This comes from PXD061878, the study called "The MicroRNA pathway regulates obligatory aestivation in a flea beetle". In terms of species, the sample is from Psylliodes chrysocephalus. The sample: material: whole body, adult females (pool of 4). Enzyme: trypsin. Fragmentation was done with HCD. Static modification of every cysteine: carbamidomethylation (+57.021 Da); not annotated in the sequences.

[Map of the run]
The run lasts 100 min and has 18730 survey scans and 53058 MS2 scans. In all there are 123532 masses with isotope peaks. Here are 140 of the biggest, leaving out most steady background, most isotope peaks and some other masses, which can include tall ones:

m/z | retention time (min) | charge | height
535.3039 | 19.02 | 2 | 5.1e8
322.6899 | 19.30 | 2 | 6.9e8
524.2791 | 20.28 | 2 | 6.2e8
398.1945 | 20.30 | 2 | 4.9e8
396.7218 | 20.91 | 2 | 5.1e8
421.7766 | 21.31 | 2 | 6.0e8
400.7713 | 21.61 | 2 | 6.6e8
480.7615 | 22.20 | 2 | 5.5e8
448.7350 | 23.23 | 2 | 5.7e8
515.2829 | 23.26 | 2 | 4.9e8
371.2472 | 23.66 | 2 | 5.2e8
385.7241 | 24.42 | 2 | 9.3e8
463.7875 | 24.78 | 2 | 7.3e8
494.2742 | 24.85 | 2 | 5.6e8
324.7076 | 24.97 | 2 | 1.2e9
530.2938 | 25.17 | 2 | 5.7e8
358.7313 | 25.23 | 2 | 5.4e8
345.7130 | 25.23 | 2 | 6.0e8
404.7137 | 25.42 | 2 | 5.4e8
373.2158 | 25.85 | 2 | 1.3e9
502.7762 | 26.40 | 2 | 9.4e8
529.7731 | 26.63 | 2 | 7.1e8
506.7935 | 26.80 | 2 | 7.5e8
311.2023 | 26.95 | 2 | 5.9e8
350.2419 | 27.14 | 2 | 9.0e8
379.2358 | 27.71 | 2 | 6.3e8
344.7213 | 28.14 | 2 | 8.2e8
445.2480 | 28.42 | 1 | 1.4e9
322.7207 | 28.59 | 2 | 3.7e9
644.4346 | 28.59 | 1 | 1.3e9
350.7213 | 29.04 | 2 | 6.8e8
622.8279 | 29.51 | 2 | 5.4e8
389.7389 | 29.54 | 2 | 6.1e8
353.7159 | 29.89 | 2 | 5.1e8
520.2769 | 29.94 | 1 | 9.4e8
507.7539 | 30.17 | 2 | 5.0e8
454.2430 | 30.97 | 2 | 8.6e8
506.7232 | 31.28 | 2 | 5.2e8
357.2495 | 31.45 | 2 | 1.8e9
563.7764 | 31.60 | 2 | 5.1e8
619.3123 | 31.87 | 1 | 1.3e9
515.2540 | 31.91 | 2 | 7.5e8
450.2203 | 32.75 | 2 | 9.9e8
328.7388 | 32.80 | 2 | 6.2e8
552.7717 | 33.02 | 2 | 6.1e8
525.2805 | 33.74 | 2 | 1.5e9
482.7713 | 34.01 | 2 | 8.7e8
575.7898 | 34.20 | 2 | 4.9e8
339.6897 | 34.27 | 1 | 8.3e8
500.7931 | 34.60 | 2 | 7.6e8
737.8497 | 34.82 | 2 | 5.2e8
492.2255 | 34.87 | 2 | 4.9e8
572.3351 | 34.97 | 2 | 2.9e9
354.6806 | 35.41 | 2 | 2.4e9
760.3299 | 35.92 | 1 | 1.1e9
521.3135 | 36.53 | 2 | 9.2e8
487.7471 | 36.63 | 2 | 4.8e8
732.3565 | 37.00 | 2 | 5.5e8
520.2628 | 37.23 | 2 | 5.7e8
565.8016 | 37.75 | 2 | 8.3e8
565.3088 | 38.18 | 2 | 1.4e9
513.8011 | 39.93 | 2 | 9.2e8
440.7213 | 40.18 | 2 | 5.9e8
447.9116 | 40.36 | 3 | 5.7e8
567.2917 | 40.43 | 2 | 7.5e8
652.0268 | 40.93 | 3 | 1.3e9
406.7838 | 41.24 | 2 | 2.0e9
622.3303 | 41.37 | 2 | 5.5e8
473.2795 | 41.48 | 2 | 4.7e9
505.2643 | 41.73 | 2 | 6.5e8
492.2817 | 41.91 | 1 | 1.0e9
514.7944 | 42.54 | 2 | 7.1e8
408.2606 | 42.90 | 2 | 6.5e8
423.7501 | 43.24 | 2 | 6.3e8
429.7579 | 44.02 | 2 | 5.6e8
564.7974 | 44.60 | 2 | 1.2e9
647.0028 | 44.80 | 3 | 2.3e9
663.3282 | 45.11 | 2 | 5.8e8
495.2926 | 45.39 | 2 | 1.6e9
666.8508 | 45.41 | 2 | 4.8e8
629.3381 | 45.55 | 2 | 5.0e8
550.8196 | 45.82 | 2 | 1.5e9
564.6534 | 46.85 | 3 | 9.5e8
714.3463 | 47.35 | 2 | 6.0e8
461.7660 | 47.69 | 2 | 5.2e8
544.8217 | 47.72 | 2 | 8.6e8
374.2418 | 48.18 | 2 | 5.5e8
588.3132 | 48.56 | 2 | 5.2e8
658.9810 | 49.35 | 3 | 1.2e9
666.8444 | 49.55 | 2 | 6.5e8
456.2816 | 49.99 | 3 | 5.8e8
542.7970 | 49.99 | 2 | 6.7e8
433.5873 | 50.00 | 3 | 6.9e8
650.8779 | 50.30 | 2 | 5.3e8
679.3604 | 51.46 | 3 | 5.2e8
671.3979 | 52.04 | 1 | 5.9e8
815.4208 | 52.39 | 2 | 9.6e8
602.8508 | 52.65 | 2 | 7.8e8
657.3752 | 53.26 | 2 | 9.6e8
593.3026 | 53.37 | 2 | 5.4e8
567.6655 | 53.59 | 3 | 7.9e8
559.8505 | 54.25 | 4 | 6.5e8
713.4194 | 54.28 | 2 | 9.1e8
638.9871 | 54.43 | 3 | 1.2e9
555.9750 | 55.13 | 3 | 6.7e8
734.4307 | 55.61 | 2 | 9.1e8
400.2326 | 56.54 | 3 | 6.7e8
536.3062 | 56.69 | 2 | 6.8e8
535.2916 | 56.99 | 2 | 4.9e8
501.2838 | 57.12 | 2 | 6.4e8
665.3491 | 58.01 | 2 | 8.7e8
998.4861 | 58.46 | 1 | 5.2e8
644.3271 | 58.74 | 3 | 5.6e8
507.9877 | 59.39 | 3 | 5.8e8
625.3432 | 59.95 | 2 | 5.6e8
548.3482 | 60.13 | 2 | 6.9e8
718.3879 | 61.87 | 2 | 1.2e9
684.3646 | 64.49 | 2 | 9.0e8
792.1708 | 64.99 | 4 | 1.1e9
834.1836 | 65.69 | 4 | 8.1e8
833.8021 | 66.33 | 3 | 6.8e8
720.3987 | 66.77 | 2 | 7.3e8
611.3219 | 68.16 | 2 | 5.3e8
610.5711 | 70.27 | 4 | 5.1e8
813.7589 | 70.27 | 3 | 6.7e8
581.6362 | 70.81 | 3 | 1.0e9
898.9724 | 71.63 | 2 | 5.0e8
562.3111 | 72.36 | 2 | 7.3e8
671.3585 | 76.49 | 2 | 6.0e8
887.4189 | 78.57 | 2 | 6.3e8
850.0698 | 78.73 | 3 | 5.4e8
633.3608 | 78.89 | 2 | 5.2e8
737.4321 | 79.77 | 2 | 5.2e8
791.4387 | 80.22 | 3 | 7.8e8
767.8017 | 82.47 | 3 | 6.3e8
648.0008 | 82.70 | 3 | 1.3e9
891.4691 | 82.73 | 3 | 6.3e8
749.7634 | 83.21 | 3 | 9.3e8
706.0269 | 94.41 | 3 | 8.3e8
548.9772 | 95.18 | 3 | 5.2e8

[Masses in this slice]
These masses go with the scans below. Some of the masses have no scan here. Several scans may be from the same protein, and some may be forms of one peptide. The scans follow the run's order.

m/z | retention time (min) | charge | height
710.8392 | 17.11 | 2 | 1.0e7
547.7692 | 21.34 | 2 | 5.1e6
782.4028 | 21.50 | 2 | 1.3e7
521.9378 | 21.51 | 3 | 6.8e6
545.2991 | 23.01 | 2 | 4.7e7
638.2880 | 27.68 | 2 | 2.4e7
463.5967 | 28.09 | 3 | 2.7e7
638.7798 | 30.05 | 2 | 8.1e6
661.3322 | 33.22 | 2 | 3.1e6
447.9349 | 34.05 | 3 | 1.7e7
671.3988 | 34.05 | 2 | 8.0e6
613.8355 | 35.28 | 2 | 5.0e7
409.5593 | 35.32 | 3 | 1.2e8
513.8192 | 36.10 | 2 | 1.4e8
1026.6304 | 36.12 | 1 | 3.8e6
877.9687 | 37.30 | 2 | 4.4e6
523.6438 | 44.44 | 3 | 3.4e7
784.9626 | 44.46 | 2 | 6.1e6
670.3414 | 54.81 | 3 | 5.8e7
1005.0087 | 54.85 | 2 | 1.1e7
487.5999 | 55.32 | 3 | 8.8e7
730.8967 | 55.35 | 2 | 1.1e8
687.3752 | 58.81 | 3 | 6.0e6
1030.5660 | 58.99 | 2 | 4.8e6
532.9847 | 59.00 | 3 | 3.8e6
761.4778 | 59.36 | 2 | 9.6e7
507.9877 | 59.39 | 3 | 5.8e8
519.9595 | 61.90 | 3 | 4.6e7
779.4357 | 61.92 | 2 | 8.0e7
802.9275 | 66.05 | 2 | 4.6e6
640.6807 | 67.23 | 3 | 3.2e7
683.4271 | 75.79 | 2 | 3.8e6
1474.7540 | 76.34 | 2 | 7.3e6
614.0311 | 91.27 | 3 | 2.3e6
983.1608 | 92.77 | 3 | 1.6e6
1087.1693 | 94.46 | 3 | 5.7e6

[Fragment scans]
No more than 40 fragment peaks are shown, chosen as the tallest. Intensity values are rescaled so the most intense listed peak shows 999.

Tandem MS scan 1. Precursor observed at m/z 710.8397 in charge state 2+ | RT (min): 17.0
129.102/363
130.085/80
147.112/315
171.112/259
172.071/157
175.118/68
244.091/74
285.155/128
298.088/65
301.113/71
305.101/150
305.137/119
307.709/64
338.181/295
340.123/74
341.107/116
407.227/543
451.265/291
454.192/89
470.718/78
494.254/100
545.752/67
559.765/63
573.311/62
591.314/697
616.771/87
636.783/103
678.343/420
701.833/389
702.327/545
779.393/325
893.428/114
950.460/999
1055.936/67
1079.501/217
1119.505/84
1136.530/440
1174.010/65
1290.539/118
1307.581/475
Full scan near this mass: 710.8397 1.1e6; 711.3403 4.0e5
Peak identities: 950.460 -> y(9) | 591.314 -> y(5) | 702.327 -> precursor-NH3^2 | 407.227 -> y(3) | 1307.581 -> y(13) | 1136.530 -> y(11) | 678.343 -> y(6) | 701.833 -> precursor-H2O^2 | 129.102 -> y(1)-H2O | 779.393 -> y(7) | 147.112 -> y(1) | 171.112 -> b(2) | 1079.501 -> y(10) | 172.071 -> internal GN | 285.155 -> b(3) | 1290.539 -> y(13)-NH3 | 893.428 -> y(8) | 494.254 -> y(4) | 454.192 -> b(5)-NH3 | 616.771 -> y(12)-H2O^2 | 1119.505 -> y(11)-NH3 | 130.085 -> y(1)-NH3 | 244.091 -> internal GEG | 301.113 -> internal NGE | 559.765 -> y(11)-H2O^2 | 573.311 -> y(5)-H2O
Possible sequences:
1) IGNGEGNTSPSPYK (firm, 99%)
Protein: Cytochrome b-c1 complex subunit 2, mitochondrial (PSYICH_LOCUS1411, A0A9P0G6Y1)

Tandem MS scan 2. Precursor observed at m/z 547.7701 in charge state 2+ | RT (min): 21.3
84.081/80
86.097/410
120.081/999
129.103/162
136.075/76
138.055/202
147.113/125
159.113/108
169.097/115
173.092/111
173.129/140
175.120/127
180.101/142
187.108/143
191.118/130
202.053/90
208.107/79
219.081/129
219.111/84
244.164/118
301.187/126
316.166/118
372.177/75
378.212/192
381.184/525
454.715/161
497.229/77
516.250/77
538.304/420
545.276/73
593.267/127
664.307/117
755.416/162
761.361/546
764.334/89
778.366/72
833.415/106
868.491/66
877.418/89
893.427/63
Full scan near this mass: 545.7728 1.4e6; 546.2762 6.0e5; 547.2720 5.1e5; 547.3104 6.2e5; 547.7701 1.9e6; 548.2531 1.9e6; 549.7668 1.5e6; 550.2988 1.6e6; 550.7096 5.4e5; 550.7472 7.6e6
Peak identities: 120.081 -> immonium F | 761.361 -> y(7) | 381.184 -> y(7)^2 | 129.103 -> y(1)-H2O | 454.715 -> y(8)^2 | 187.108 -> b(2) | 593.267 -> y(5) | 147.113 -> y(1) | 316.166 -> b(3)-H2O | 664.307 -> y(6) | 169.097 -> b(2)-H2O | 173.092 -> internal AT | 159.113 -> a(2) | 84.081 -> immonium K-NH3 | 372.177 -> y(7)-H2O^2
Possible sequences:
1) VSFPATGCQK (firm, 99%)
Protein: 40S ribosomal protein S6 (PSYICH_LOCUS12529, A0A9P0GI41)

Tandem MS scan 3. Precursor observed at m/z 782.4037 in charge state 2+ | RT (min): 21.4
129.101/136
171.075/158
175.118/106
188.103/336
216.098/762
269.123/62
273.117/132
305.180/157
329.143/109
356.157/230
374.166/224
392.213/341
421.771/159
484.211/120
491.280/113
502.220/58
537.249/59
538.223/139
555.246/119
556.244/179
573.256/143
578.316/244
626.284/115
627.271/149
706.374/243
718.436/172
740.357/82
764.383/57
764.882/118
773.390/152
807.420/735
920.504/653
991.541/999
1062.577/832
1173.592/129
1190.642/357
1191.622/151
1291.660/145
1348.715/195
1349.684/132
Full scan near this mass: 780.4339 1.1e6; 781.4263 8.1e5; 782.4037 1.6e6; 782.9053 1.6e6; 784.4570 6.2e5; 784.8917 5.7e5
Peak identities: 991.541 -> y(10) | 1062.577 -> y(11) | 216.098 -> b(2) | 807.420 -> y(8) | 920.504 -> y(9) | 1190.642 -> y(12) | 392.213 -> y(4) | 188.103 -> a(2) | 578.316 -> y(6) | 706.374 -> y(7) | 356.157 -> b(4)-H2O | 374.166 -> b(4) | 1348.715 -> y(14) | 556.244 -> b(6)-NH3 | 305.180 -> y(3) | 773.390 -> precursor-H2O^2 | 627.271 -> b(7)-NH3 | 1291.660 -> y(13) | 573.256 -> b(6) | 129.101 -> y(1)-H2O | 273.117 -> b(3) | 1173.592 -> y(12)-NH3 | 484.211 -> b(5)-H2O | 555.246 -> b(6)-H2O | 626.284 -> b(7)-H2O | 491.280 -> y(5) | 740.357 -> b(8)-NH3 | 502.220 -> b(5)
Possible sequences:
1) NTGTQAALTQSVSSAK (firm, 99%)
Protein: Cytochrome b-c1 complex subunit 2, mitochondrial (PSYICH_LOCUS1411, A0A9P0G6Y1)

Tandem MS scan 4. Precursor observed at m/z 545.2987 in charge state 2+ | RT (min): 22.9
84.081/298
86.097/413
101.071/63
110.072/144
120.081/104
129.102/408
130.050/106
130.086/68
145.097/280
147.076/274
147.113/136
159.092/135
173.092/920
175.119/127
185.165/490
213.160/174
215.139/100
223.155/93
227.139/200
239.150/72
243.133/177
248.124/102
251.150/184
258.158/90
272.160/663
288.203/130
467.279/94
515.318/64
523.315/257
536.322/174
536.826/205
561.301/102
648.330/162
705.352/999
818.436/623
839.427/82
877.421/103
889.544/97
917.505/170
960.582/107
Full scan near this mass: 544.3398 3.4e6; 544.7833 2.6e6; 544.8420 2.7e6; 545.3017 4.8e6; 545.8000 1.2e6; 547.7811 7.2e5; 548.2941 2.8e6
Peak identities: 705.352 -> y(7) | 173.092 -> b(2) | 272.160 -> b(3) | 818.436 -> y(8) | 185.165 -> internal VI-CO | 86.097 -> immonium L/I | 145.097 -> a(2) | 213.160 -> internal VI | 917.505 -> y(9) | 648.330 -> y(6) | 175.119 -> y(1) | 561.301 -> y(5)
Possible sequences:
1) TAVIGSGISER (firm, 99%)
Protein: Cytochrome b-c1 complex subunit 2, mitochondrial (PSYICH_LOCUS1411, A0A9P0G6Y1)

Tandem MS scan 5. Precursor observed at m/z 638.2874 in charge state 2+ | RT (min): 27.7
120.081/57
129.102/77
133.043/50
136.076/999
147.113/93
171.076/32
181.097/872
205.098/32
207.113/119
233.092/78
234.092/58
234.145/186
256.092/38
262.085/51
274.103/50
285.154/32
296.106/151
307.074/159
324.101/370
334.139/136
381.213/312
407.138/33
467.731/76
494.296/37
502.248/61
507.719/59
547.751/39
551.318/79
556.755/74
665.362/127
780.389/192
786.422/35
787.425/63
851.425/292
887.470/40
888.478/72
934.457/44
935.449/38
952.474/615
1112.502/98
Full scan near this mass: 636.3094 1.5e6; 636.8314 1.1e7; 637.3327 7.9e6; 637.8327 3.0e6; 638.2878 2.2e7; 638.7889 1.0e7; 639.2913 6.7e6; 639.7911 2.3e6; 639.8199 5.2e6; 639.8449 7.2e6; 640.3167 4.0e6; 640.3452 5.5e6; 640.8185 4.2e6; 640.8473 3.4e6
Peak identities: 136.076 -> immonium Y | 952.474 -> y(9) | 324.101 -> b(2) | 381.213 -> y(3) | 851.425 -> y(8) | 780.389 -> y(7) | 234.145 -> y(2) | 296.106 -> a(2) | 665.362 -> y(6) | 1112.502 -> y(10) | 147.113 -> y(1) | 551.318 -> y(5) | 129.102 -> y(1)-H2O | 467.731 -> y(9)-H2O^2 | 556.755 -> y(10)^2 | 234.092 -> internal CT-CO | 120.081 -> immonium F | 262.085 -> internal CT | 133.043 -> immonium C(cam) | 934.457 -> y(9)-H2O | 547.751 -> y(10)-H2O^2 | 935.449 -> y(9)-NH3 | 494.296 -> y(4) | 407.138 -> b(3)-H2O | 285.154 -> internal NGI
Possible sequences:
1) YCTADNGIFSK (firm, 99%)
Protein: Cytochrome b-c1 complex subunit 2, mitochondrial (PSYICH_LOCUS1411, A0A9P0G6Y1)

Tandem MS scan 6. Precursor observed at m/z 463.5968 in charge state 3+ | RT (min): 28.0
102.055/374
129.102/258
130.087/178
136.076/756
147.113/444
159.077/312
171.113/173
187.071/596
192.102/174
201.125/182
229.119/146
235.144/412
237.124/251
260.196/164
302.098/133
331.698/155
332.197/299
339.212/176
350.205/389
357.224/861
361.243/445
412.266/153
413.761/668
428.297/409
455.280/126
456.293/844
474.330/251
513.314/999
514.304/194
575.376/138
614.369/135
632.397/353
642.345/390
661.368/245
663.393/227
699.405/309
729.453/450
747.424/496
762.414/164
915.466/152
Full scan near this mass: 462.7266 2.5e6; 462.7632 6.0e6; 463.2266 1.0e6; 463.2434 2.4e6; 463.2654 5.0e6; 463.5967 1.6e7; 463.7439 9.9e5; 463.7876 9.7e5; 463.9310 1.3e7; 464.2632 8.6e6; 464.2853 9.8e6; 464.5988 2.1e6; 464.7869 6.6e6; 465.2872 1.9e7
Peak identities: 513.314 -> b(5) | 357.224 -> b(3) | 456.293 -> b(4) | 187.071 -> internal GE | 747.424 -> y(7) | 361.243 -> y(3) | 147.113 -> y(1) | 428.297 -> a(4) | 102.055 -> immonium E | 632.397 -> y(6) | 159.077 -> internal GT | 129.102 -> y(1)-H2O | 474.330 -> y(4) | 201.125 -> internal VT | 130.087 -> y(1)-NH3 | 339.212 -> b(3)-H2O | 260.196 -> y(2) | 575.376 -> y(5) | 302.098 -> internal GED
Possible sequences:
1) RVTVGEDGTITIK (fair, 75%)

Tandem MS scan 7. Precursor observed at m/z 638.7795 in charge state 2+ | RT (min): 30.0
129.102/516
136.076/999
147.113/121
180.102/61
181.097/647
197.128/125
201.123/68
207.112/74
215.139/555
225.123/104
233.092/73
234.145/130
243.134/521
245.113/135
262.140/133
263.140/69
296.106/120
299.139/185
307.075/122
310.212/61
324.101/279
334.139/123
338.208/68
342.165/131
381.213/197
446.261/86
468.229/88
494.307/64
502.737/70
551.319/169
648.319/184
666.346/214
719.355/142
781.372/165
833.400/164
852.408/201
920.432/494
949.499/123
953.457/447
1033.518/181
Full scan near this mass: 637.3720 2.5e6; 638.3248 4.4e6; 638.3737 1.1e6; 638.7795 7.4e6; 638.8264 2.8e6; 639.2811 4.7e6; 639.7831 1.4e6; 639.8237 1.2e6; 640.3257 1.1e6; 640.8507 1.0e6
Against scan 5, the neutral mass is about 0.98 Da heavier. Recurring here: that scan's b(2), y(1), y(2), y(3) and y(5). Shifted by that mass: scan 5's y(6) to 666.346, y(7) to 781.372, y(8) to 852.408, y(9) to 953.457.
Peak identities: 136.076 -> immonium Y | 129.102 -> y(1)-H2O | 953.457 -> y(9) | 324.101 -> b(2) | 666.346 -> y(6) | 852.408 -> y(8) | 381.213 -> y(3) | 551.319 -> y(5) | 781.372 -> y(7) | 234.145 -> y(2) | 147.113 -> y(1) | 296.106 -> a(2) | 468.229 -> y(9)-H2O^2
Possible sequences:
1) YCTADN[Deamidated]GIFSK (firm, 99%)
Protein: Cytochrome b-c1 complex subunit 2, mitochondrial (PSYICH_LOCUS1411, A0A9P0G6Y1)

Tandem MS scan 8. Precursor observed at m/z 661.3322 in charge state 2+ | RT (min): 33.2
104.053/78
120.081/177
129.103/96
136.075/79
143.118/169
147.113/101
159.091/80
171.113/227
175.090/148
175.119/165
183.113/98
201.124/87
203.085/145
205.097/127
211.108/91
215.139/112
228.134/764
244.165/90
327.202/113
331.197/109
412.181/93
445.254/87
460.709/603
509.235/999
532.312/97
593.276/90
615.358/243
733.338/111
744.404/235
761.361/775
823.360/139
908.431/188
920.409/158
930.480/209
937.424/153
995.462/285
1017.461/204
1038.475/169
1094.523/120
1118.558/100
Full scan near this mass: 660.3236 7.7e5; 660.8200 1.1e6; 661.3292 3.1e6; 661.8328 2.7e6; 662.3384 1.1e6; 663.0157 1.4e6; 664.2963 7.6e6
Compared with scan 2, the neutral mass is about 227.12 Da heavier. The peaks in common include scan 2's y(1), y(5) and y(7).
Peak identities: 761.361 -> y(7) | 228.134 -> b(2) | 995.462 -> y(9) | 908.431 -> y(8) | 120.081 -> immonium F | 1094.523 -> y(10) | 327.202 -> b(3) | 147.113 -> y(1) | 129.103 -> y(1)-H2O | 211.108 -> b(2)-NH3 | 593.276 -> y(5)
Possible sequences:
1) LNVSFPATGCQK (firm, 99%)
Protein: 40S ribosomal protein S6 (PSYICH_LOCUS12529, A0A9P0GI41)
Probable co-eluting peptide: MASTWEGIQAAR (2+), giving 175.119 -> y(1) | 203.085 -> b(2) | 445.254 -> y(4) | 615.358 -> y(6) | 744.404 -> y(7) | 930.480 -> y(8) | 1118.558 -> y(10)

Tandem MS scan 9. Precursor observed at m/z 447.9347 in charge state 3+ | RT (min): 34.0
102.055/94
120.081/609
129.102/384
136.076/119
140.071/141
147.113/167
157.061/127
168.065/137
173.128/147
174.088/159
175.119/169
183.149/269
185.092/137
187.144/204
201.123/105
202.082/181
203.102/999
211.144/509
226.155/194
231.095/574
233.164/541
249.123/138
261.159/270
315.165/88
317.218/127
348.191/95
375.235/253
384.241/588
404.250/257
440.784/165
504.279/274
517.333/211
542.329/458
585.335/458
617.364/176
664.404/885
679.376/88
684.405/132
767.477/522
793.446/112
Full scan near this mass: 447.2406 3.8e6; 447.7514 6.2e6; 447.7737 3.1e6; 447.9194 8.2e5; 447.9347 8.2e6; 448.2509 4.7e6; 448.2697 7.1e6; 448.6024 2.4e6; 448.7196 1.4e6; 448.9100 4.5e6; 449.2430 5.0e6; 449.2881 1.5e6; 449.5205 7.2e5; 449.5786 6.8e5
Peak identities: 120.081 -> immonium F | 384.241 -> y(7)^2 | 767.477 -> y(7) | 542.329 -> y(5) | 129.102 -> y(1)-H2O | 202.082 -> b(2) | 147.113 -> y(1) | 440.784 -> y(8)^2 | 174.088 -> a(2) | 317.218 -> y(3) | 348.191 -> internal SLF | 315.165 -> b(3)
Possible sequences:
1) NSLFIPKPQIGK (firm, 99%)
Protein: Cytochrome b-c1 complex subunit 2, mitochondrial (PSYICH_LOCUS1411, A0A9P0G6Y1)

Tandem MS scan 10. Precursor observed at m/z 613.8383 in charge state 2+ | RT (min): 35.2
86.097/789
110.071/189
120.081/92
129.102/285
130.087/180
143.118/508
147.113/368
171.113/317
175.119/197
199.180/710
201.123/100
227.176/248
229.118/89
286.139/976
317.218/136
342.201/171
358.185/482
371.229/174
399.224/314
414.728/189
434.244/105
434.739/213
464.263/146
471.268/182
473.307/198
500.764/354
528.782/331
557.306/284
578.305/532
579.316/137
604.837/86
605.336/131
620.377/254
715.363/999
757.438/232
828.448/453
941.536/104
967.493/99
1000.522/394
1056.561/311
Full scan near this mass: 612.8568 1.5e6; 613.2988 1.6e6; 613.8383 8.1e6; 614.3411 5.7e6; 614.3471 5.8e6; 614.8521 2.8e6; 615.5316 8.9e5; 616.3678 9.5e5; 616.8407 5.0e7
Peak identities: 715.363 -> y(6) | 286.139 -> b(3) | 86.097 -> immonium L/I | 578.305 -> y(5) | 143.118 -> a(2) | 358.185 -> y(6)^2 | 828.448 -> y(7) | 528.782 -> y(9)^2 | 171.113 -> b(2) | 399.224 -> b(4) | 1056.561 -> y(9) | 175.119 -> y(1) | 110.071 -> immonium H | 414.728 -> y(7)^2 | 471.268 -> y(8)^2 | 371.229 -> a(4) | 464.263 -> y(4) | 941.536 -> y(8) | 201.123 -> internal DL-CO | 120.081 -> immonium F | 229.118 -> internal DL
Possible sequences:
1) AVDLLHNAAFR (firm, 99%)
Protein: Cytochrome b-c1 complex subunit 2, mitochondrial (PSYICH_LOCUS1411, A0A9P0G6Y1)
Probable co-eluting peptide: LLDQHFGVGLK (2+), giving 147.113 -> y(1) | 227.176 -> b(2) | 317.218 -> y(3) | 342.201 -> b(3) | 473.307 -> y(5) | 620.377 -> y(6) | 757.438 -> y(7) | 967.493 -> b(9) | 1000.522 -> y(9)

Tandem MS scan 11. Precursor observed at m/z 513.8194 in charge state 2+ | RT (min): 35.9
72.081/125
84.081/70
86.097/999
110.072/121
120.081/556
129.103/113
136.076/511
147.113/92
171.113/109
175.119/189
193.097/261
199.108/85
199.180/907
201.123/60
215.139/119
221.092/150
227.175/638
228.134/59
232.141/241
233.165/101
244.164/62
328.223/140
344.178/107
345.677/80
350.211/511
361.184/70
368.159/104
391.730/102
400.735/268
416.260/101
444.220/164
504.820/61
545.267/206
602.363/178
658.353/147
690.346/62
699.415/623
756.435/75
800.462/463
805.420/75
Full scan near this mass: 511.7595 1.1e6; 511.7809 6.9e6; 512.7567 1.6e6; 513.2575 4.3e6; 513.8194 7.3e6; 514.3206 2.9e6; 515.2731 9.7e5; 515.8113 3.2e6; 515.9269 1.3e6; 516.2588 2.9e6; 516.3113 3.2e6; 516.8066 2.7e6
Peak identities: 86.097 -> immonium L/I | 199.180 -> a(2) | 227.175 -> b(2) | 699.415 -> y(6) | 350.211 -> y(6)^2 | 800.462 -> y(7) | 400.735 -> y(7)^2 | 175.119 -> y(1) | 602.363 -> y(5) | 328.223 -> b(3) | 72.081 -> immonium V | 215.139 -> internal IT | 171.113 -> internal TP-CO | 391.730 -> y(7)-H2O^2 | 416.260 -> y(3) | 199.108 -> internal TP
Possible sequences:
1) LITPSVLQR (firm, 99%)
Protein: 40S ribosomal protein S6 (PSYICH_LOCUS12529, A0A9P0GI41)

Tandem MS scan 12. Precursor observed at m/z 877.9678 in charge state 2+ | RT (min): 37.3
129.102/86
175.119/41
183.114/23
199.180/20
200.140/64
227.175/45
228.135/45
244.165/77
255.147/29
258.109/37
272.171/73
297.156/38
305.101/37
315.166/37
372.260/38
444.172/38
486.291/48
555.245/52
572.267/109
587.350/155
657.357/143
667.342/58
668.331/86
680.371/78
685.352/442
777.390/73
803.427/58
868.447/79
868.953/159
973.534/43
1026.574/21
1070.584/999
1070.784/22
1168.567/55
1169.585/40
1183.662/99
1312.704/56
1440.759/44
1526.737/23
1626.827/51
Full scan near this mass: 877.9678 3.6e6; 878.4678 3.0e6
Peak identities: 1070.584 -> y(10) | 685.352 -> b(6) | 868.953 -> precursor-H2O^2 | 587.350 -> y(5) | 657.357 -> a(6) | 572.267 -> b(5) | 1183.662 -> y(11) | 668.331 -> b(6)-NH3 | 272.171 -> y(2) | 803.427 -> y(7) | 667.342 -> b(6)-H2O | 1312.704 -> y(12) | 1168.567 -> b(11) | 555.245 -> b(5)-NH3 | 1626.827 -> y(15) | 1440.759 -> y(13) | 973.534 -> y(9) | 175.119 -> y(1) | 297.156 -> b(3)-H2O | 444.172 -> internal GEQE | 315.166 -> b(3) | 258.109 -> internal EQ | 255.147 -> y(2)-NH3
Possible sequences:
1) KGEQEIPGLTDTTIPR (firm, 99%)
Protein: 40S ribosomal protein S6 (PSYICH_LOCUS12529, A0A9P0GI41)

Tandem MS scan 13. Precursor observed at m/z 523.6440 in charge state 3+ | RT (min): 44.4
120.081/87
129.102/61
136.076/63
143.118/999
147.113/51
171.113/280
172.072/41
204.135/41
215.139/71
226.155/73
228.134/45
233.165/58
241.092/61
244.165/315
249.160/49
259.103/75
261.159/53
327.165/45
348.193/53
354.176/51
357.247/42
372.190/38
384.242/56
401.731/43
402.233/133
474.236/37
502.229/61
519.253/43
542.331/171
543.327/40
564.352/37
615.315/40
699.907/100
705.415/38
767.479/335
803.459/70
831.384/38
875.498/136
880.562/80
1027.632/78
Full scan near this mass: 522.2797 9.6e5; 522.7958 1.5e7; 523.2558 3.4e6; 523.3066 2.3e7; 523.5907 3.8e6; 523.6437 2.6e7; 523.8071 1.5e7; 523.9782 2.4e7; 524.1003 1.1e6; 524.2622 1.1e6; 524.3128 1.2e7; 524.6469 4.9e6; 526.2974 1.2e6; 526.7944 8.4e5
Against scan 9, this peptide measures about 227.13 Da heavier. Recurring here: that scan's y(1), y(5), y(7) and y(7)^2.
Peak identities: 143.118 -> a(2) | 767.479 -> y(7) | 171.113 -> b(2) | 542.331 -> y(5) | 699.907 -> y(13)^2 | 120.081 -> immonium F | 880.562 -> y(8) | 1027.632 -> y(9) | 259.103 -> internal GNS | 226.155 -> internal PK | 129.102 -> y(1)-H2O | 241.092 -> internal GNS-H2O | 233.165 -> internal LF-CO | 384.242 -> y(7)^2 | 261.159 -> internal LF | 348.193 -> internal SLF | 147.113 -> y(1) | 228.134 -> b(3) | 204.135 -> y(2) | 172.072 -> internal GN | 372.190 -> internal LGNS | 564.352 -> internal PKPQI
Possible sequences:
1) GLGNSLFIPKPQIGK (firm, 99%)
Protein: Cytochrome b-c1 complex subunit 2, mitochondrial (PSYICH_LOCUS1411, A0A9P0G6Y1)

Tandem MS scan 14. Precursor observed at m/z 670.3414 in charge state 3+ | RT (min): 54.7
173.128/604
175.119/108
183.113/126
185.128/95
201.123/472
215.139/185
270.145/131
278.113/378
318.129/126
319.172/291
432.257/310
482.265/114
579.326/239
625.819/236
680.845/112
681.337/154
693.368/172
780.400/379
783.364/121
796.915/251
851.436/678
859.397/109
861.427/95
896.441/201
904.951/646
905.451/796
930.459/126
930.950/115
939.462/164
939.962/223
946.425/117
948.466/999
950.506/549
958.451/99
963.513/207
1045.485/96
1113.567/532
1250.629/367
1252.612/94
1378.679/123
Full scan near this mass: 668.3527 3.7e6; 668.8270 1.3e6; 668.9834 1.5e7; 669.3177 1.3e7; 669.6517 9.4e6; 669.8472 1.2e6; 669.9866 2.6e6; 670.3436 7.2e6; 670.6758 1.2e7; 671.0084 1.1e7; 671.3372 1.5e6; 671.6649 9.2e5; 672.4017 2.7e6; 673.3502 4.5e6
Peak identities: 948.466 -> y(17)^2 | 905.451 -> y(16)^2 iso1 | 851.436 -> y(8) | 904.951 -> y(16)^2 | 173.128 -> a(2) | 950.506 -> y(9) | 1113.567 -> y(10) | 201.123 -> b(2) | 780.400 -> y(7) | 1250.629 -> y(11) | 432.257 -> y(4) | 319.172 -> y(3) | 796.915 -> y(14)^2 | 579.326 -> y(5) | 625.819 -> y(11)^2 | 939.962 -> y(17)-NH3^2 | 896.441 -> b(8) | 215.139 -> internal TL | 693.368 -> y(6) | 939.462 -> y(17)-H2O^2 | 681.337 -> y(12)-NH3^2 | 270.145 -> b(3)-H2O | 318.129 -> internal SET | 183.113 -> b(2)-H2O | 1378.679 -> y(12) | 680.845 -> y(12)-H2O^2 | 175.119 -> y(1) | 861.427 -> y(15)^2
Possible sequences:
1) ISSETLQHYVASNFLSGR (firm, 99%)
Protein: Cytochrome b-c1 complex subunit 2, mitochondrial (PSYICH_LOCUS1411, A0A9P0G6Y1)

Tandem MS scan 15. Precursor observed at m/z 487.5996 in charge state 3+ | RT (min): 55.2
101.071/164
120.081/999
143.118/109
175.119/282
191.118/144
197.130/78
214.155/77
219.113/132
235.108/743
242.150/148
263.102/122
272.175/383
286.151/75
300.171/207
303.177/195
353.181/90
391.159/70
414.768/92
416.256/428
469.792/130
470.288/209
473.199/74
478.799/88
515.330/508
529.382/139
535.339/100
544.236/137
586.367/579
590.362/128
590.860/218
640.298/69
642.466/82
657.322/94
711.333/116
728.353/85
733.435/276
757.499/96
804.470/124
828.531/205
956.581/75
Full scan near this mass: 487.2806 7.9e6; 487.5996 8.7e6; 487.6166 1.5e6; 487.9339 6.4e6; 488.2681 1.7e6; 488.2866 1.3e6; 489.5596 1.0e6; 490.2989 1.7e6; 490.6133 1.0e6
Peak identities: 120.081 -> immonium F | 586.367 -> y(5) | 515.330 -> y(4) | 175.119 -> y(1) | 733.435 -> y(6) | 303.177 -> y(2) | 101.071 -> immonium Q | 242.150 -> internal LQ | 191.118 -> internal AF-CO | 544.236 -> b(5) | 219.113 -> internal AF | 804.470 -> y(7) | 711.333 -> b(7)-NH3 | 657.322 -> b(6) | 728.353 -> b(7) | 214.155 -> internal LQ-CO | 286.151 -> y(2)-NH3 | 473.199 -> b(4) | 640.298 -> b(6)-NH3
Possible sequences:
1) NTQEALAFAVLQR (firm, 99%)
Protein: Cytochrome b-c1 complex subunit 2, mitochondrial (PSYICH_LOCUS1411, A0A9P0G6Y1)

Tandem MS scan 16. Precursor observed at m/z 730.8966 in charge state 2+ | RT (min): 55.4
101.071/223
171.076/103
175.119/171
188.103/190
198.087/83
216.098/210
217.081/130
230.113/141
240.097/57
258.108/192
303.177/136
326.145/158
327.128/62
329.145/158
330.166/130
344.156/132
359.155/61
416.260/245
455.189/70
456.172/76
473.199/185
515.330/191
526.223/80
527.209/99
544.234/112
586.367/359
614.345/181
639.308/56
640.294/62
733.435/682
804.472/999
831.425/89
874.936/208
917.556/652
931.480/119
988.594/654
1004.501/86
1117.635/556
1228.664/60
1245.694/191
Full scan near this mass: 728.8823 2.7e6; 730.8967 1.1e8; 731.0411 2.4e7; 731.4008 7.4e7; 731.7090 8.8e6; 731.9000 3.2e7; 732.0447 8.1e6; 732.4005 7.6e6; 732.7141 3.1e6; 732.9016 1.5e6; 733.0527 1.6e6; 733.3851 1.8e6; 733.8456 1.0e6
The same neutral mass as scan 15, at another charge and at about the same time. Shared peaks include scan 15's b(4), b(5), y(1), y(2), y(4), y(5), y(6) and y(7).
Peak identities: 804.472 -> y(7) | 733.435 -> y(6) | 988.594 -> y(9) | 917.556 -> y(8) | 1117.635 -> y(10) | 586.367 -> y(5) | 416.260 -> y(3) | 101.071 -> immonium Q | 216.098 -> b(2) | 258.108 -> internal QE | 515.330 -> y(4) | 1245.694 -> y(11) | 188.103 -> a(2) | 473.199 -> b(4) | 614.345 -> y(11)-H2O^2 | 175.119 -> y(1) | 329.145 -> internal QEA | 326.145 -> b(3)-H2O | 230.113 -> internal TQ | 303.177 -> y(2) | 344.156 -> b(3) | 544.234 -> b(5) | 527.209 -> b(5)-NH3 | 198.087 -> b(2)-H2O | 526.223 -> b(5)-H2O | 456.172 -> b(4)-NH3 | 455.189 -> b(4)-H2O | 640.294 -> b(6)-NH3 | 327.128 -> b(3)-NH3 | 359.155 -> internal TQE | 1228.664 -> y(11)-NH3 | 240.097 -> internal QE-H2O | 639.308 -> b(6)-H2O
Possible sequences:
1) NTQEALAFAVLQR (firm, 99%)
Protein: Cytochrome b-c1 complex subunit 2, mitochondrial (PSYICH_LOCUS1411, A0A9P0G6Y1)

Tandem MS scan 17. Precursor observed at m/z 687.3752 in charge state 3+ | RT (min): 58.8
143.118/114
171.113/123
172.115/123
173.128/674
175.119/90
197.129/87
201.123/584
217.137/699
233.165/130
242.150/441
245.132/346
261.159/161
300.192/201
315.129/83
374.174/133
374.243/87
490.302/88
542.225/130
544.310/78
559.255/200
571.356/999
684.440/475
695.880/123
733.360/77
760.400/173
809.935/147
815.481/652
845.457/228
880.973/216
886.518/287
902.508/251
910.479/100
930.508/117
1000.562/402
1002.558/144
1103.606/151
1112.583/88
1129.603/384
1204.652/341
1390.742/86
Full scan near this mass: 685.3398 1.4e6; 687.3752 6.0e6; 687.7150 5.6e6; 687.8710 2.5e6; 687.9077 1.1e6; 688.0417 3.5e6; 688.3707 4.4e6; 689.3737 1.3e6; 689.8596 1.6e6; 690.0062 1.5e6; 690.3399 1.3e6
Peak identities: 173.128 -> a(2) | 201.123 -> b(2) | 242.150 -> internal VAA | 1204.652 -> y(11) | 845.457 -> y(16)^2 | 880.973 -> y(17)^2 | 300.192 -> b(3) | 760.400 -> y(14)^2 | 1103.606 -> y(10) | 809.935 -> y(15)^2 | 1002.558 -> y(9) | 695.880 -> y(13)^2 | 930.508 -> y(18)^2 | 1390.742 -> y(13)
Possible sequences:
1) SLVAAVESVTTSDVQNALKK (good, 90%)
Protein: Cytochrome b-c1 complex subunit 2, mitochondrial (PSYICH_LOCUS1411, A0A9P0G6Y1)

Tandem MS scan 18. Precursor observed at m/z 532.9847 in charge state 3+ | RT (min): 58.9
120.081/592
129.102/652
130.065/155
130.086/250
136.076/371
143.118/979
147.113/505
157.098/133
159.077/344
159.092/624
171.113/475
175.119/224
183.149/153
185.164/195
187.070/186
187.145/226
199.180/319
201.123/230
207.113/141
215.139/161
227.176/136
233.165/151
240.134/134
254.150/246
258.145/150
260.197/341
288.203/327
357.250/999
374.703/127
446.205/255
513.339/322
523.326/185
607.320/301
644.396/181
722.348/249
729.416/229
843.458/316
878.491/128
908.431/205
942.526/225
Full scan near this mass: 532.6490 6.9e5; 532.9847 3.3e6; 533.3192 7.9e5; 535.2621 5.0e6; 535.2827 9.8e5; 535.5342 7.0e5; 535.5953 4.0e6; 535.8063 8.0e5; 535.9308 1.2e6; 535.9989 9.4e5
Peak identities: 357.250 -> y(3) | 143.118 -> a(2) | 129.102 -> y(1)-H2O | 147.113 -> y(1) | 171.113 -> b(2) | 260.197 -> y(2) | 513.339 -> y(5) | 843.458 -> y(8) | 130.086 -> y(1)-NH3 | 254.150 -> internal GVP | 729.416 -> y(7) | 942.526 -> y(9) | 523.326 -> b(6)-H2O | 258.145 -> internal VGT | 240.134 -> internal VGT-H2O
Possible sequences:
1) GIVGTIIVNSEGVPIK as its M+1 isotope (firm, 99%)
Protein: Dynein light chain roadblock (PSYICH_LOCUS14876, A0A9P0D5G8)

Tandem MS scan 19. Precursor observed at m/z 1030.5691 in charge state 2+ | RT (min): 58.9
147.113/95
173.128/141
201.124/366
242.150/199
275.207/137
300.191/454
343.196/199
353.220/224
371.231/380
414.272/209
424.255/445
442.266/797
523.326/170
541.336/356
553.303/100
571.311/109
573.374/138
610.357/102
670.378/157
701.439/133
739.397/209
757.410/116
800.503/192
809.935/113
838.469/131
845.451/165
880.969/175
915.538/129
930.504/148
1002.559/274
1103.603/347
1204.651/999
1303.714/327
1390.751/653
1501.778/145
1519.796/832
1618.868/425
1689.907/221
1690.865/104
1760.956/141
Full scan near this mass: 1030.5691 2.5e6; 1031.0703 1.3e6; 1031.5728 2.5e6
Same neutral mass as scan 17, in a different charge state and at about the same time. The peaks in common include scan 17's y(9), y(10), y(11), y(13), y(15)^2, y(16)^2, y(17)^2 and y(18)^2.
Peak identities: 1204.651 -> y(11) | 1519.796 -> y(14) | 442.266 -> b(5) | 1390.751 -> y(13) | 300.191 -> b(3) | 424.255 -> b(5)-H2O | 1618.868 -> y(15) | 371.231 -> b(4) | 201.124 -> b(2) | 541.336 -> b(6) | 1103.603 -> y(10) | 1303.714 -> y(12) | 1002.559 -> y(9) | 353.220 -> b(4)-H2O | 1689.907 -> y(16) | 414.272 -> a(5) | 739.397 -> b(8)-H2O | 242.150 -> internal VAA | 800.503 -> y(7) | 880.969 -> y(17)^2 | 523.326 -> b(6)-H2O | 845.451 -> y(16)^2 | 670.378 -> b(7) | 930.504 -> y(18)^2 | 1501.778 -> y(14)-H2O | 173.128 -> a(2) | 1760.956 -> y(17) | 573.374 -> y(5) | 275.207 -> y(2) | 701.439 -> y(6) | 838.469 -> b(9)-H2O | 915.538 -> y(8) | 757.410 -> b(8) | 809.935 -> y(15)^2 | 147.113 -> y(1)
Possible sequences:
1) SLVAAVESVTTSDVQNALKK (firm, 99%)
Protein: Cytochrome b-c1 complex subunit 2, mitochondrial (PSYICH_LOCUS1411, A0A9P0G6Y1)

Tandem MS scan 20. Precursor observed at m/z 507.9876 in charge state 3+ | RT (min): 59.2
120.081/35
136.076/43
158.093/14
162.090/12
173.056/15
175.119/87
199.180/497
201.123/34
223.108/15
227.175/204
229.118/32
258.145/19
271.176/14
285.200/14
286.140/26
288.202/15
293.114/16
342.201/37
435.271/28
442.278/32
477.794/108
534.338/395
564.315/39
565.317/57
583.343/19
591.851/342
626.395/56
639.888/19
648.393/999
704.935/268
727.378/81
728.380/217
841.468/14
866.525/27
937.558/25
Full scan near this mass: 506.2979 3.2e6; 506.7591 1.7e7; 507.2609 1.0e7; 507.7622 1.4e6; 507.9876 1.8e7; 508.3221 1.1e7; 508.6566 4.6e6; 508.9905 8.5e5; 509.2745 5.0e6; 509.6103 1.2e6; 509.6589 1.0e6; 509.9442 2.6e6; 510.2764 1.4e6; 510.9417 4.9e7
Peak identities: 648.393 -> y(11)^2 | 199.180 -> a(2) | 534.338 -> y(9)^2 | 591.851 -> y(10)^2 | 704.935 -> y(12)^2 | 227.175 -> b(2) | 477.794 -> y(8)^2 | 175.119 -> y(1) | 626.395 -> y(5) | 342.201 -> internal LLD | 201.123 -> internal LD-CO | 229.118 -> internal LD | 442.278 -> y(7)^2 | 866.525 -> y(7)-NH3 | 937.558 -> y(8)-NH3 | 583.343 -> y(10)-NH3^2 | 288.202 -> y(2) | 158.093 -> y(1)-NH3 | 271.176 -> y(2)-NH3
Possible sequences:
1) LLLDIATRPLQLR (firm, 99%)
Protein: Cytochrome b-c1 complex subunit 2, mitochondrial (PSYICH_LOCUS1411, A0A9P0G6Y1)
Probable co-eluting peptide: DGIYEFLR (2+), giving 173.056 -> b(2) | 286.140 -> b(3) | 435.271 -> y(3) | 564.315 -> y(4) | 727.378 -> y(5)

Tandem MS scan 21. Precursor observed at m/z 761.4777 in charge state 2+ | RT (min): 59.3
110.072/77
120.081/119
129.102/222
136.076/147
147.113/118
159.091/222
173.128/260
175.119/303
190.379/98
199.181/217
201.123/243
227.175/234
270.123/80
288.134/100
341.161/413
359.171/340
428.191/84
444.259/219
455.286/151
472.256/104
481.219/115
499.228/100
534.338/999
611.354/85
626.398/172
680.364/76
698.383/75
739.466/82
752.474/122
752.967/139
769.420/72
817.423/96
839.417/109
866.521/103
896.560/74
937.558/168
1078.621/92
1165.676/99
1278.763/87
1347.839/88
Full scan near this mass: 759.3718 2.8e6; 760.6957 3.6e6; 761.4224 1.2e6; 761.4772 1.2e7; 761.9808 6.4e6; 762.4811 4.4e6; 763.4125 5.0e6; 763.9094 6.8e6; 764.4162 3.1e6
The same neutral mass as scan 20, in a different charge state and at about the same time. Shared peaks include that scan's b(2), y(1), y(5) and y(9)^2.
Peak identities: 534.338 -> y(9)^2 | 175.119 -> y(1) | 227.175 -> b(2) | 199.181 -> a(2) | 626.398 -> y(5) | 937.558 -> y(8)-NH3 | 455.286 -> b(4) | 752.967 -> precursor-NH3^2 | 752.474 -> precursor-H2O^2 | 866.521 -> y(7)-NH3 | 1165.676 -> y(10)-NH3 | 1347.839 -> b(12) | 1278.763 -> y(11)-NH3 | 896.560 -> b(8)
Possible sequences:
1) LLLDIATRPLQLR (good, 90%)
Protein: Cytochrome b-c1 complex subunit 2, mitochondrial (PSYICH_LOCUS1411, A0A9P0G6Y1)

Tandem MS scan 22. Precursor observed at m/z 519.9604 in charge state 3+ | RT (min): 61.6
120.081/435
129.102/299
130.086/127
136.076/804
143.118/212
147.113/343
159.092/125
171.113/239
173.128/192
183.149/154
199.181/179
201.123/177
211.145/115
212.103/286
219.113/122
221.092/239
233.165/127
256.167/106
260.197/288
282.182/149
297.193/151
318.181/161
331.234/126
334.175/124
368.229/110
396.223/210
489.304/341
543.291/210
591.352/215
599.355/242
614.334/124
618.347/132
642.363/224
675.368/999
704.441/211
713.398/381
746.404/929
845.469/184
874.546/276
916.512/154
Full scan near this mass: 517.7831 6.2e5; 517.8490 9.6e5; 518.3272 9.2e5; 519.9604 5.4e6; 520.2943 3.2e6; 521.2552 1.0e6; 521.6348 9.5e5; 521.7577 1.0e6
Peak identities: 675.368 -> y(7) | 746.404 -> y(8) | 120.081 -> immonium F | 713.398 -> b(8) | 147.113 -> y(1) | 489.304 -> y(5) | 129.102 -> y(1)-H2O | 260.197 -> y(2) | 212.103 -> b(3) | 599.355 -> internal PLAFVA | 171.113 -> internal VA | 642.363 -> b(7) | 143.118 -> internal VA-CO | 396.223 -> b(5) | 543.291 -> b(6) | 845.469 -> y(9) | 318.181 -> internal AFV | 183.149 -> internal PL-CO | 916.512 -> y(10) | 282.182 -> internal PLA | 618.347 -> y(6) | 130.086 -> y(1)-NH3 | 331.234 -> y(3) | 219.113 -> internal AF | 211.145 -> internal PL | 368.229 -> a(5)
Possible sequences:
1) GGPLAFVAVAGEGTALK (firm, 99%)
Protein: Cytochrome b-c1 complex subunit 2, mitochondrial (PSYICH_LOCUS1411, A0A9P0G6Y1)

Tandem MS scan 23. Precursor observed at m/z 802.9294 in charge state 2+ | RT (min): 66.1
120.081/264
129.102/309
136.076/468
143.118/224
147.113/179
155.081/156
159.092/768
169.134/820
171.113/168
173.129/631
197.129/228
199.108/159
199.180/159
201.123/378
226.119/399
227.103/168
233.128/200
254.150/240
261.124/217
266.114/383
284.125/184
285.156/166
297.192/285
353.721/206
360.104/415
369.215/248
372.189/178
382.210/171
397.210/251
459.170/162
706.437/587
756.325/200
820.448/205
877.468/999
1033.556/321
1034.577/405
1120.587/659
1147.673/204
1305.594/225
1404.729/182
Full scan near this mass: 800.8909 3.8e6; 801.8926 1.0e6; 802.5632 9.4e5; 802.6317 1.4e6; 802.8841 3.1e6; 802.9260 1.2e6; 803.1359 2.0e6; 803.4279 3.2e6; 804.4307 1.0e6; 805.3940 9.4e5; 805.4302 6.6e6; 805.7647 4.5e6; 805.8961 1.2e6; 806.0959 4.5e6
Peak identities: 877.468 -> y(7) | 1120.587 -> y(10) | 173.129 -> a(2) | 136.076 -> immonium Y | 201.123 -> b(2) | 1033.556 -> y(9) | 129.102 -> y(1)-H2O | 254.150 -> internal GVP | 1404.729 -> y(13) | 147.113 -> y(1) | 372.189 -> b(4) | 285.156 -> internal IGN
Possible sequences:
1) SIGNLSGVPYLDELK (good, 90%)
Protein: Cytochrome b-c1 complex subunit 2, mitochondrial (PSYICH_LOCUS1411, A0A9P0G6Y1)

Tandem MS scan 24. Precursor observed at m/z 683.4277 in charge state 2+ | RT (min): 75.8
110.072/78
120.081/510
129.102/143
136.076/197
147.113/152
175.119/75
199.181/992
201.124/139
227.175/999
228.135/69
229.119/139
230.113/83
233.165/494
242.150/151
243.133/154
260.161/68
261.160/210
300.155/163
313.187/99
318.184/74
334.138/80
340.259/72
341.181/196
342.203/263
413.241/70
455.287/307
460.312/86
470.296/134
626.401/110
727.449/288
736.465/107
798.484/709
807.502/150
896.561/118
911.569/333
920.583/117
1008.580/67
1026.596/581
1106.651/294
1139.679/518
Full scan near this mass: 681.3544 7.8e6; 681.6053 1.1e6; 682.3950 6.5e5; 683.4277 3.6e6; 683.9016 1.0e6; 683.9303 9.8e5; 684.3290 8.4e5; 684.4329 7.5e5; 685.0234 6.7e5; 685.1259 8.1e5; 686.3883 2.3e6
Compared with scan 21, this peptide measures about 156.10 Da lighter. Recurring here: that scan's b(2), b(4) and b(8). Moved by the same mass: that scan's y(5) to 470.296 (y(4) here).
Peak identities: 227.175 -> b(2) | 199.181 -> a(2) | 798.484 -> y(7) | 1026.596 -> y(9) | 1139.679 -> y(10) | 911.569 -> y(8) | 455.287 -> b(4) | 727.449 -> y(6) | 342.203 -> internal LLD | 300.155 -> internal DIA | 243.133 -> y(2)-NH3 | 242.150 -> y(2)-H2O | 201.124 -> internal LD-CO | 229.119 -> internal LD | 470.296 -> y(4) | 896.561 -> b(8) | 626.401 -> y(5) | 340.259 -> b(3) | 413.241 -> internal LDIA | 260.161 -> y(2) | 1008.580 -> y(9)-H2O
Possible sequences:
1) LLLDIATRPLQL (firm, 99%)
Protein: Cytochrome b-c1 complex subunit 2, mitochondrial (PSYICH_LOCUS1411, A0A9P0G6Y1)

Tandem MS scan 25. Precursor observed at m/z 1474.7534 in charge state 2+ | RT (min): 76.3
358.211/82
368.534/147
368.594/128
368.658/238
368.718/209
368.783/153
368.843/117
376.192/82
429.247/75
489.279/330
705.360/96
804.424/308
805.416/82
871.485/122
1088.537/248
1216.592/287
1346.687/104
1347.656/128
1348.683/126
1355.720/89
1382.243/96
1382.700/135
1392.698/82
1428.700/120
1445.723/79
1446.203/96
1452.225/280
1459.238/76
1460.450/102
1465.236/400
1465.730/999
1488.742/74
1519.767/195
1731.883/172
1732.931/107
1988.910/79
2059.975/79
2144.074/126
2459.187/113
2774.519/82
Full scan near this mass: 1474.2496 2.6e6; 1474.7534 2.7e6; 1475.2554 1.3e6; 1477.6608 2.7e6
Peak identities: 1465.730 -> precursor-NH3^2 | 1465.236 -> precursor-H2O^2 | 489.279 -> y(4) | 804.424 -> y(7) | 1216.592 -> y(10) | 1088.537 -> y(18)^2 | 1519.767 -> y(12) | 1731.883 -> b(15) | 2144.074 -> b(18) | 871.485 -> b(8) | 2459.187 -> b(21) | 705.360 -> y(6) | 376.192 -> y(3) | 358.211 -> internal LPF | 2059.975 -> y(17)-NH3 | 1988.910 -> y(16)-NH3 | 429.247 -> b(4)
Possible sequences:
1) ALPFLTEVATQQEFRPWEVSELSNR as its M+1 isotope (good, 90%)
Protein: Cytochrome b-c1 complex subunit 2, mitochondrial (PSYICH_LOCUS1411, A0A9P0G6Y1)

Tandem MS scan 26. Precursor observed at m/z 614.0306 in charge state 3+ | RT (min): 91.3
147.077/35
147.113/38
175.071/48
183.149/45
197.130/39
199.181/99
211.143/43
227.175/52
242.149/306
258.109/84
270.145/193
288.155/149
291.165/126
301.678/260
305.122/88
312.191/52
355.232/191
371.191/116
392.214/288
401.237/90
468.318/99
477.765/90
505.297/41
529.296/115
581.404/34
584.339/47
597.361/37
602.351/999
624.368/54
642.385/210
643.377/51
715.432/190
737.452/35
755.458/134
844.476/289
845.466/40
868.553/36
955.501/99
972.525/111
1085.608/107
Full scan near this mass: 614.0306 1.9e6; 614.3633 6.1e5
Peak identities: 602.351 -> y(6) | 242.149 -> internal LQ | 844.476 -> y(8) | 392.214 -> y(4) | 301.678 -> y(6)^2 | 642.385 -> b(6) | 270.145 -> b(3)-H2O | 355.232 -> internal ILQ | 715.432 -> y(7) | 288.155 -> b(3) | 755.458 -> b(7) | 291.165 -> y(3) | 371.191 -> internal LQE | 529.296 -> b(5) | 972.525 -> y(9) | 1085.608 -> y(10) | 199.181 -> internal IL-CO | 955.501 -> y(9)-NH3 | 468.318 -> internal ILQL | 477.765 -> y(9)-H2O^2 | 401.237 -> b(4) | 258.109 -> internal QE | 624.368 -> b(6)-H2O | 312.191 -> internal PIT | 227.175 -> internal IL | 175.071 -> b(2) | 584.339 -> y(6)-H2O | 183.149 -> internal LP-CO | 211.143 -> internal LP | 505.297 -> y(5) | 147.113 -> y(1) | 868.553 -> b(8) | 737.452 -> b(7)-H2O | 147.077 -> a(2)
Possible sequences:
1) SSILQLLLQELPITSGK (firm, 99%)
Protein: Uncharacterized protein (PSYICH_LOCUS950, A0A9P0CDK1)

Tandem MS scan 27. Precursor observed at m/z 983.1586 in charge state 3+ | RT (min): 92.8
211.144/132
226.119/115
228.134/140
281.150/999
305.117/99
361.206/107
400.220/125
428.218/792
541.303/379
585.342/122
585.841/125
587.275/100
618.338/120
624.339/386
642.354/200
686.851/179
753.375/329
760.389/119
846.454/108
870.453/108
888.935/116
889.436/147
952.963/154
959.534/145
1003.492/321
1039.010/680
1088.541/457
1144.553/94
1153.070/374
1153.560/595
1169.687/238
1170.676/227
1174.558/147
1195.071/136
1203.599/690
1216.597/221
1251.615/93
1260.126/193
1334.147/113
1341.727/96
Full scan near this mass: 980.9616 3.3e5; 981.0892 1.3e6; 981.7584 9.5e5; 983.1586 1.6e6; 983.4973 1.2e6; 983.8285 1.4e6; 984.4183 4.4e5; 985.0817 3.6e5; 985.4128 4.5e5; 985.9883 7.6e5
Peak identities: 1203.599 -> y(20)^2 | 1039.010 -> y(17)^2 | 1088.541 -> y(18)^2 | 1153.070 -> y(19)^2 | 1003.492 -> y(16)^2 | 1216.597 -> y(10) | 1260.126 -> y(21)^2 | 686.851 -> y(11)^2 | 952.963 -> y(15)^2 | 889.436 -> y(14)^2 iso1 | 1195.071 -> y(20)-NH3^2 | 400.220 -> internal VATQ | 760.389 -> y(12)^2 | 888.935 -> y(14)^2 | 1144.553 -> y(19)-NH3^2 | 1251.615 -> y(21)-NH3^2
Possible sequences:
1) ALPFLTEVATQQEFRPWEVSELSNR (good, 90%)
Protein: Cytochrome b-c1 complex subunit 2, mitochondrial (PSYICH_LOCUS1411, A0A9P0G6Y1)

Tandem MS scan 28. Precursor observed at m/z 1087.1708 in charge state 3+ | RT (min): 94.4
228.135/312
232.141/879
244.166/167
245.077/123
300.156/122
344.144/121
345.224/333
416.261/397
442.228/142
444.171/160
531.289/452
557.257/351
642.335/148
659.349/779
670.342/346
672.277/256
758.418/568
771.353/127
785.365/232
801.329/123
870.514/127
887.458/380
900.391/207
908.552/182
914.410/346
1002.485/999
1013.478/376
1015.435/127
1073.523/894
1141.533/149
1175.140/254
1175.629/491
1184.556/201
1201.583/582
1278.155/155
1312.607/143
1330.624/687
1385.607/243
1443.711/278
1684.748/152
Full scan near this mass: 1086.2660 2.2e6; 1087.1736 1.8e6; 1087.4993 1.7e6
Peak identities: 1002.485 -> y(9) | 1073.523 -> y(10) | 232.141 -> y(2) | 659.349 -> y(6) | 1330.624 -> y(12) | 1201.583 -> y(11) | 758.418 -> y(7) | 531.289 -> y(5) | 416.261 -> y(4) | 887.458 -> y(8) | 1013.478 -> b(9) | 557.257 -> b(5) | 670.342 -> b(6) | 914.410 -> b(8) | 345.224 -> y(3) | 228.135 -> b(2) | 1443.711 -> y(13) | 1385.607 -> b(12) | 785.365 -> b(7) | 1184.556 -> y(11)-NH3 | 444.171 -> internal NVDD | 1684.748 -> b(15) | 1141.533 -> b(10) | 1312.607 -> y(12)-H2O | 442.228 -> b(4) | 245.077 -> internal DE | 300.156 -> internal LAD | 344.144 -> internal DDI
Possible sequences:
1) INVDDIDEVQDELADMLEQADEVQDALGR as its M+1 isotope (firm, 99%)
Protein: Charged multivesicular body protein 5 (PSYICH_LOCUS10652, A0A9P0D1F9)

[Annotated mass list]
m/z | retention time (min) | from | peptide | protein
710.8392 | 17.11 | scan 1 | IGNGEGNTSPSPYK | Cytochrome b-c1 complex subunit 2, mitochondrial (A0A9P0G6Y1)
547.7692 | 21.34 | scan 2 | VSFPATGCQK | 40S ribosomal protein S6 (A0A9P0GI41)
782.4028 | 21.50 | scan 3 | NTGTQAALTQSVSSAK | Cytochrome b-c1 complex subunit 2, mitochondrial (A0A9P0G6Y1)
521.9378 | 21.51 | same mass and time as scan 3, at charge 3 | NTGTQAALTQSVSSAK | Cytochrome b-c1 complex subunit 2, mitochondrial (A0A9P0G6Y1)
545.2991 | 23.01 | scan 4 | TAVIGSGISER | Cytochrome b-c1 complex subunit 2, mitochondrial (A0A9P0G6Y1)
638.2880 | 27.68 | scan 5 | YCTADNGIFSK | Cytochrome b-c1 complex subunit 2, mitochondrial (A0A9P0G6Y1)
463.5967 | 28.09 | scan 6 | RVTVGEDGTITIK (uncertain) | -
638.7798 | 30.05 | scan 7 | YCTADN[Deamidated]GIFSK | Cytochrome b-c1 complex subunit 2, mitochondrial (A0A9P0G6Y1)
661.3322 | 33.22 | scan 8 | LNVSFPATGCQK | 40S ribosomal protein S6 (A0A9P0GI41)
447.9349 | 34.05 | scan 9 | NSLFIPKPQIGK | Cytochrome b-c1 complex subunit 2, mitochondrial (A0A9P0G6Y1)
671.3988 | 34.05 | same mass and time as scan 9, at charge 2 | NSLFIPKPQIGK | Cytochrome b-c1 complex subunit 2, mitochondrial (A0A9P0G6Y1)
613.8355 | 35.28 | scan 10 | AVDLLHNAAFR | Cytochrome b-c1 complex subunit 2, mitochondrial (A0A9P0G6Y1)
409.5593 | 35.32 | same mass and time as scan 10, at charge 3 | AVDLLHNAAFR | Cytochrome b-c1 complex subunit 2, mitochondrial (A0A9P0G6Y1)
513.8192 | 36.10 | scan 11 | LITPSVLQR | 40S ribosomal protein S6 (A0A9P0GI41)
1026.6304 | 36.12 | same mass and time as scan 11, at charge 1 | LITPSVLQR | 40S ribosomal protein S6 (A0A9P0GI41)
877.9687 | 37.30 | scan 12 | KGEQEIPGLTDTTIPR | 40S ribosomal protein S6 (A0A9P0GI41)
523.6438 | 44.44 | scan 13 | GLGNSLFIPKPQIGK | Cytochrome b-c1 complex subunit 2, mitochondrial (A0A9P0G6Y1)
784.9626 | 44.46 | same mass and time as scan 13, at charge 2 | GLGNSLFIPKPQIGK | Cytochrome b-c1 complex subunit 2, mitochondrial (A0A9P0G6Y1)
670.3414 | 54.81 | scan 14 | ISSETLQHYVASNFLSGR | Cytochrome b-c1 complex subunit 2, mitochondrial (A0A9P0G6Y1)
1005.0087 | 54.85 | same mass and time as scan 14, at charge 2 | ISSETLQHYVASNFLSGR | Cytochrome b-c1 complex subunit 2, mitochondrial (A0A9P0G6Y1)
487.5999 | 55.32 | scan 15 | NTQEALAFAVLQR | Cytochrome b-c1 complex subunit 2, mitochondrial (A0A9P0G6Y1)
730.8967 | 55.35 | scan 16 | NTQEALAFAVLQR | Cytochrome b-c1 complex subunit 2, mitochondrial (A0A9P0G6Y1)
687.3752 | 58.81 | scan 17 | SLVAAVESVTTSDVQNALKK | Cytochrome b-c1 complex subunit 2, mitochondrial (A0A9P0G6Y1)
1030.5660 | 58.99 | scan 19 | SLVAAVESVTTSDVQNALKK | Cytochrome b-c1 complex subunit 2, mitochondrial (A0A9P0G6Y1)
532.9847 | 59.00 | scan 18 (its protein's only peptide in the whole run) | GIVGTIIVNSEGVPIK as its M+1 isotope | Dynein light chain roadblock (A0A9P0D5G8) (rests on one peptide)
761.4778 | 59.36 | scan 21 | LLLDIATRPLQLR | Cytochrome b-c1 complex subunit 2, mitochondrial (A0A9P0G6Y1)
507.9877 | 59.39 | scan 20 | LLLDIATRPLQLR | Cytochrome b-c1 complex subunit 2, mitochondrial (A0A9P0G6Y1)
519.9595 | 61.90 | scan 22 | GGPLAFVAVAGEGTALK | Cytochrome b-c1 complex subunit 2, mitochondrial (A0A9P0G6Y1)
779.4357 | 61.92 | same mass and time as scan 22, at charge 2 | GGPLAFVAVAGEGTALK | Cytochrome b-c1 complex subunit 2, mitochondrial (A0A9P0G6Y1)
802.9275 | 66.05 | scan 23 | SIGNLSGVPYLDELK | Cytochrome b-c1 complex subunit 2, mitochondrial (A0A9P0G6Y1)
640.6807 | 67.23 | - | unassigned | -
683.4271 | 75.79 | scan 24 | LLLDIATRPLQL | Cytochrome b-c1 complex subunit 2, mitochondrial (A0A9P0G6Y1)
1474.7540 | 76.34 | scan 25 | ALPFLTEVATQQEFRPWEVSELSNR as its M+1 isotope | Cytochrome b-c1 complex subunit 2, mitochondrial (A0A9P0G6Y1)
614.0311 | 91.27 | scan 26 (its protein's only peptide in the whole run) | SSILQLLLQELPITSGK | Uncharacterized protein (A0A9P0CDK1) (rests on one peptide)
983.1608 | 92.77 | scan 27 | ALPFLTEVATQQEFRPWEVSELSNR | Cytochrome b-c1 complex subunit 2, mitochondrial (A0A9P0G6Y1)
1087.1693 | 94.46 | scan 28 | INVDDIDEVQDELADMLEQADEVQDALGR as its M+1 isotope | Charged multivesicular body protein 5 (A0A9P0D1F9)

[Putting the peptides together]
- Scans 1, 3, 4, 5, 7, 9, 10, 13, 14, 15, 16, 17, 19, 20, 21, 22, 23, 24, 25 and 27: 15 peptides of Cytochrome b-c1 complex subunit 2, mitochondrial (PSYICH_LOCUS1411, A0A9P0G6Y1). These scans cover residues 129-177, 180-223, 234-247, 256-285, 295-305, 384-419 and 428-442 of its 442 residues.
- Scans 2, 8, 11 and 12: 4 peptides of 40S ribosomal protein S6 (PSYICH_LOCUS12529, A0A9P0GI41). These scans cover residues 3-14, 116-131 and 180-188 of its 248 residues.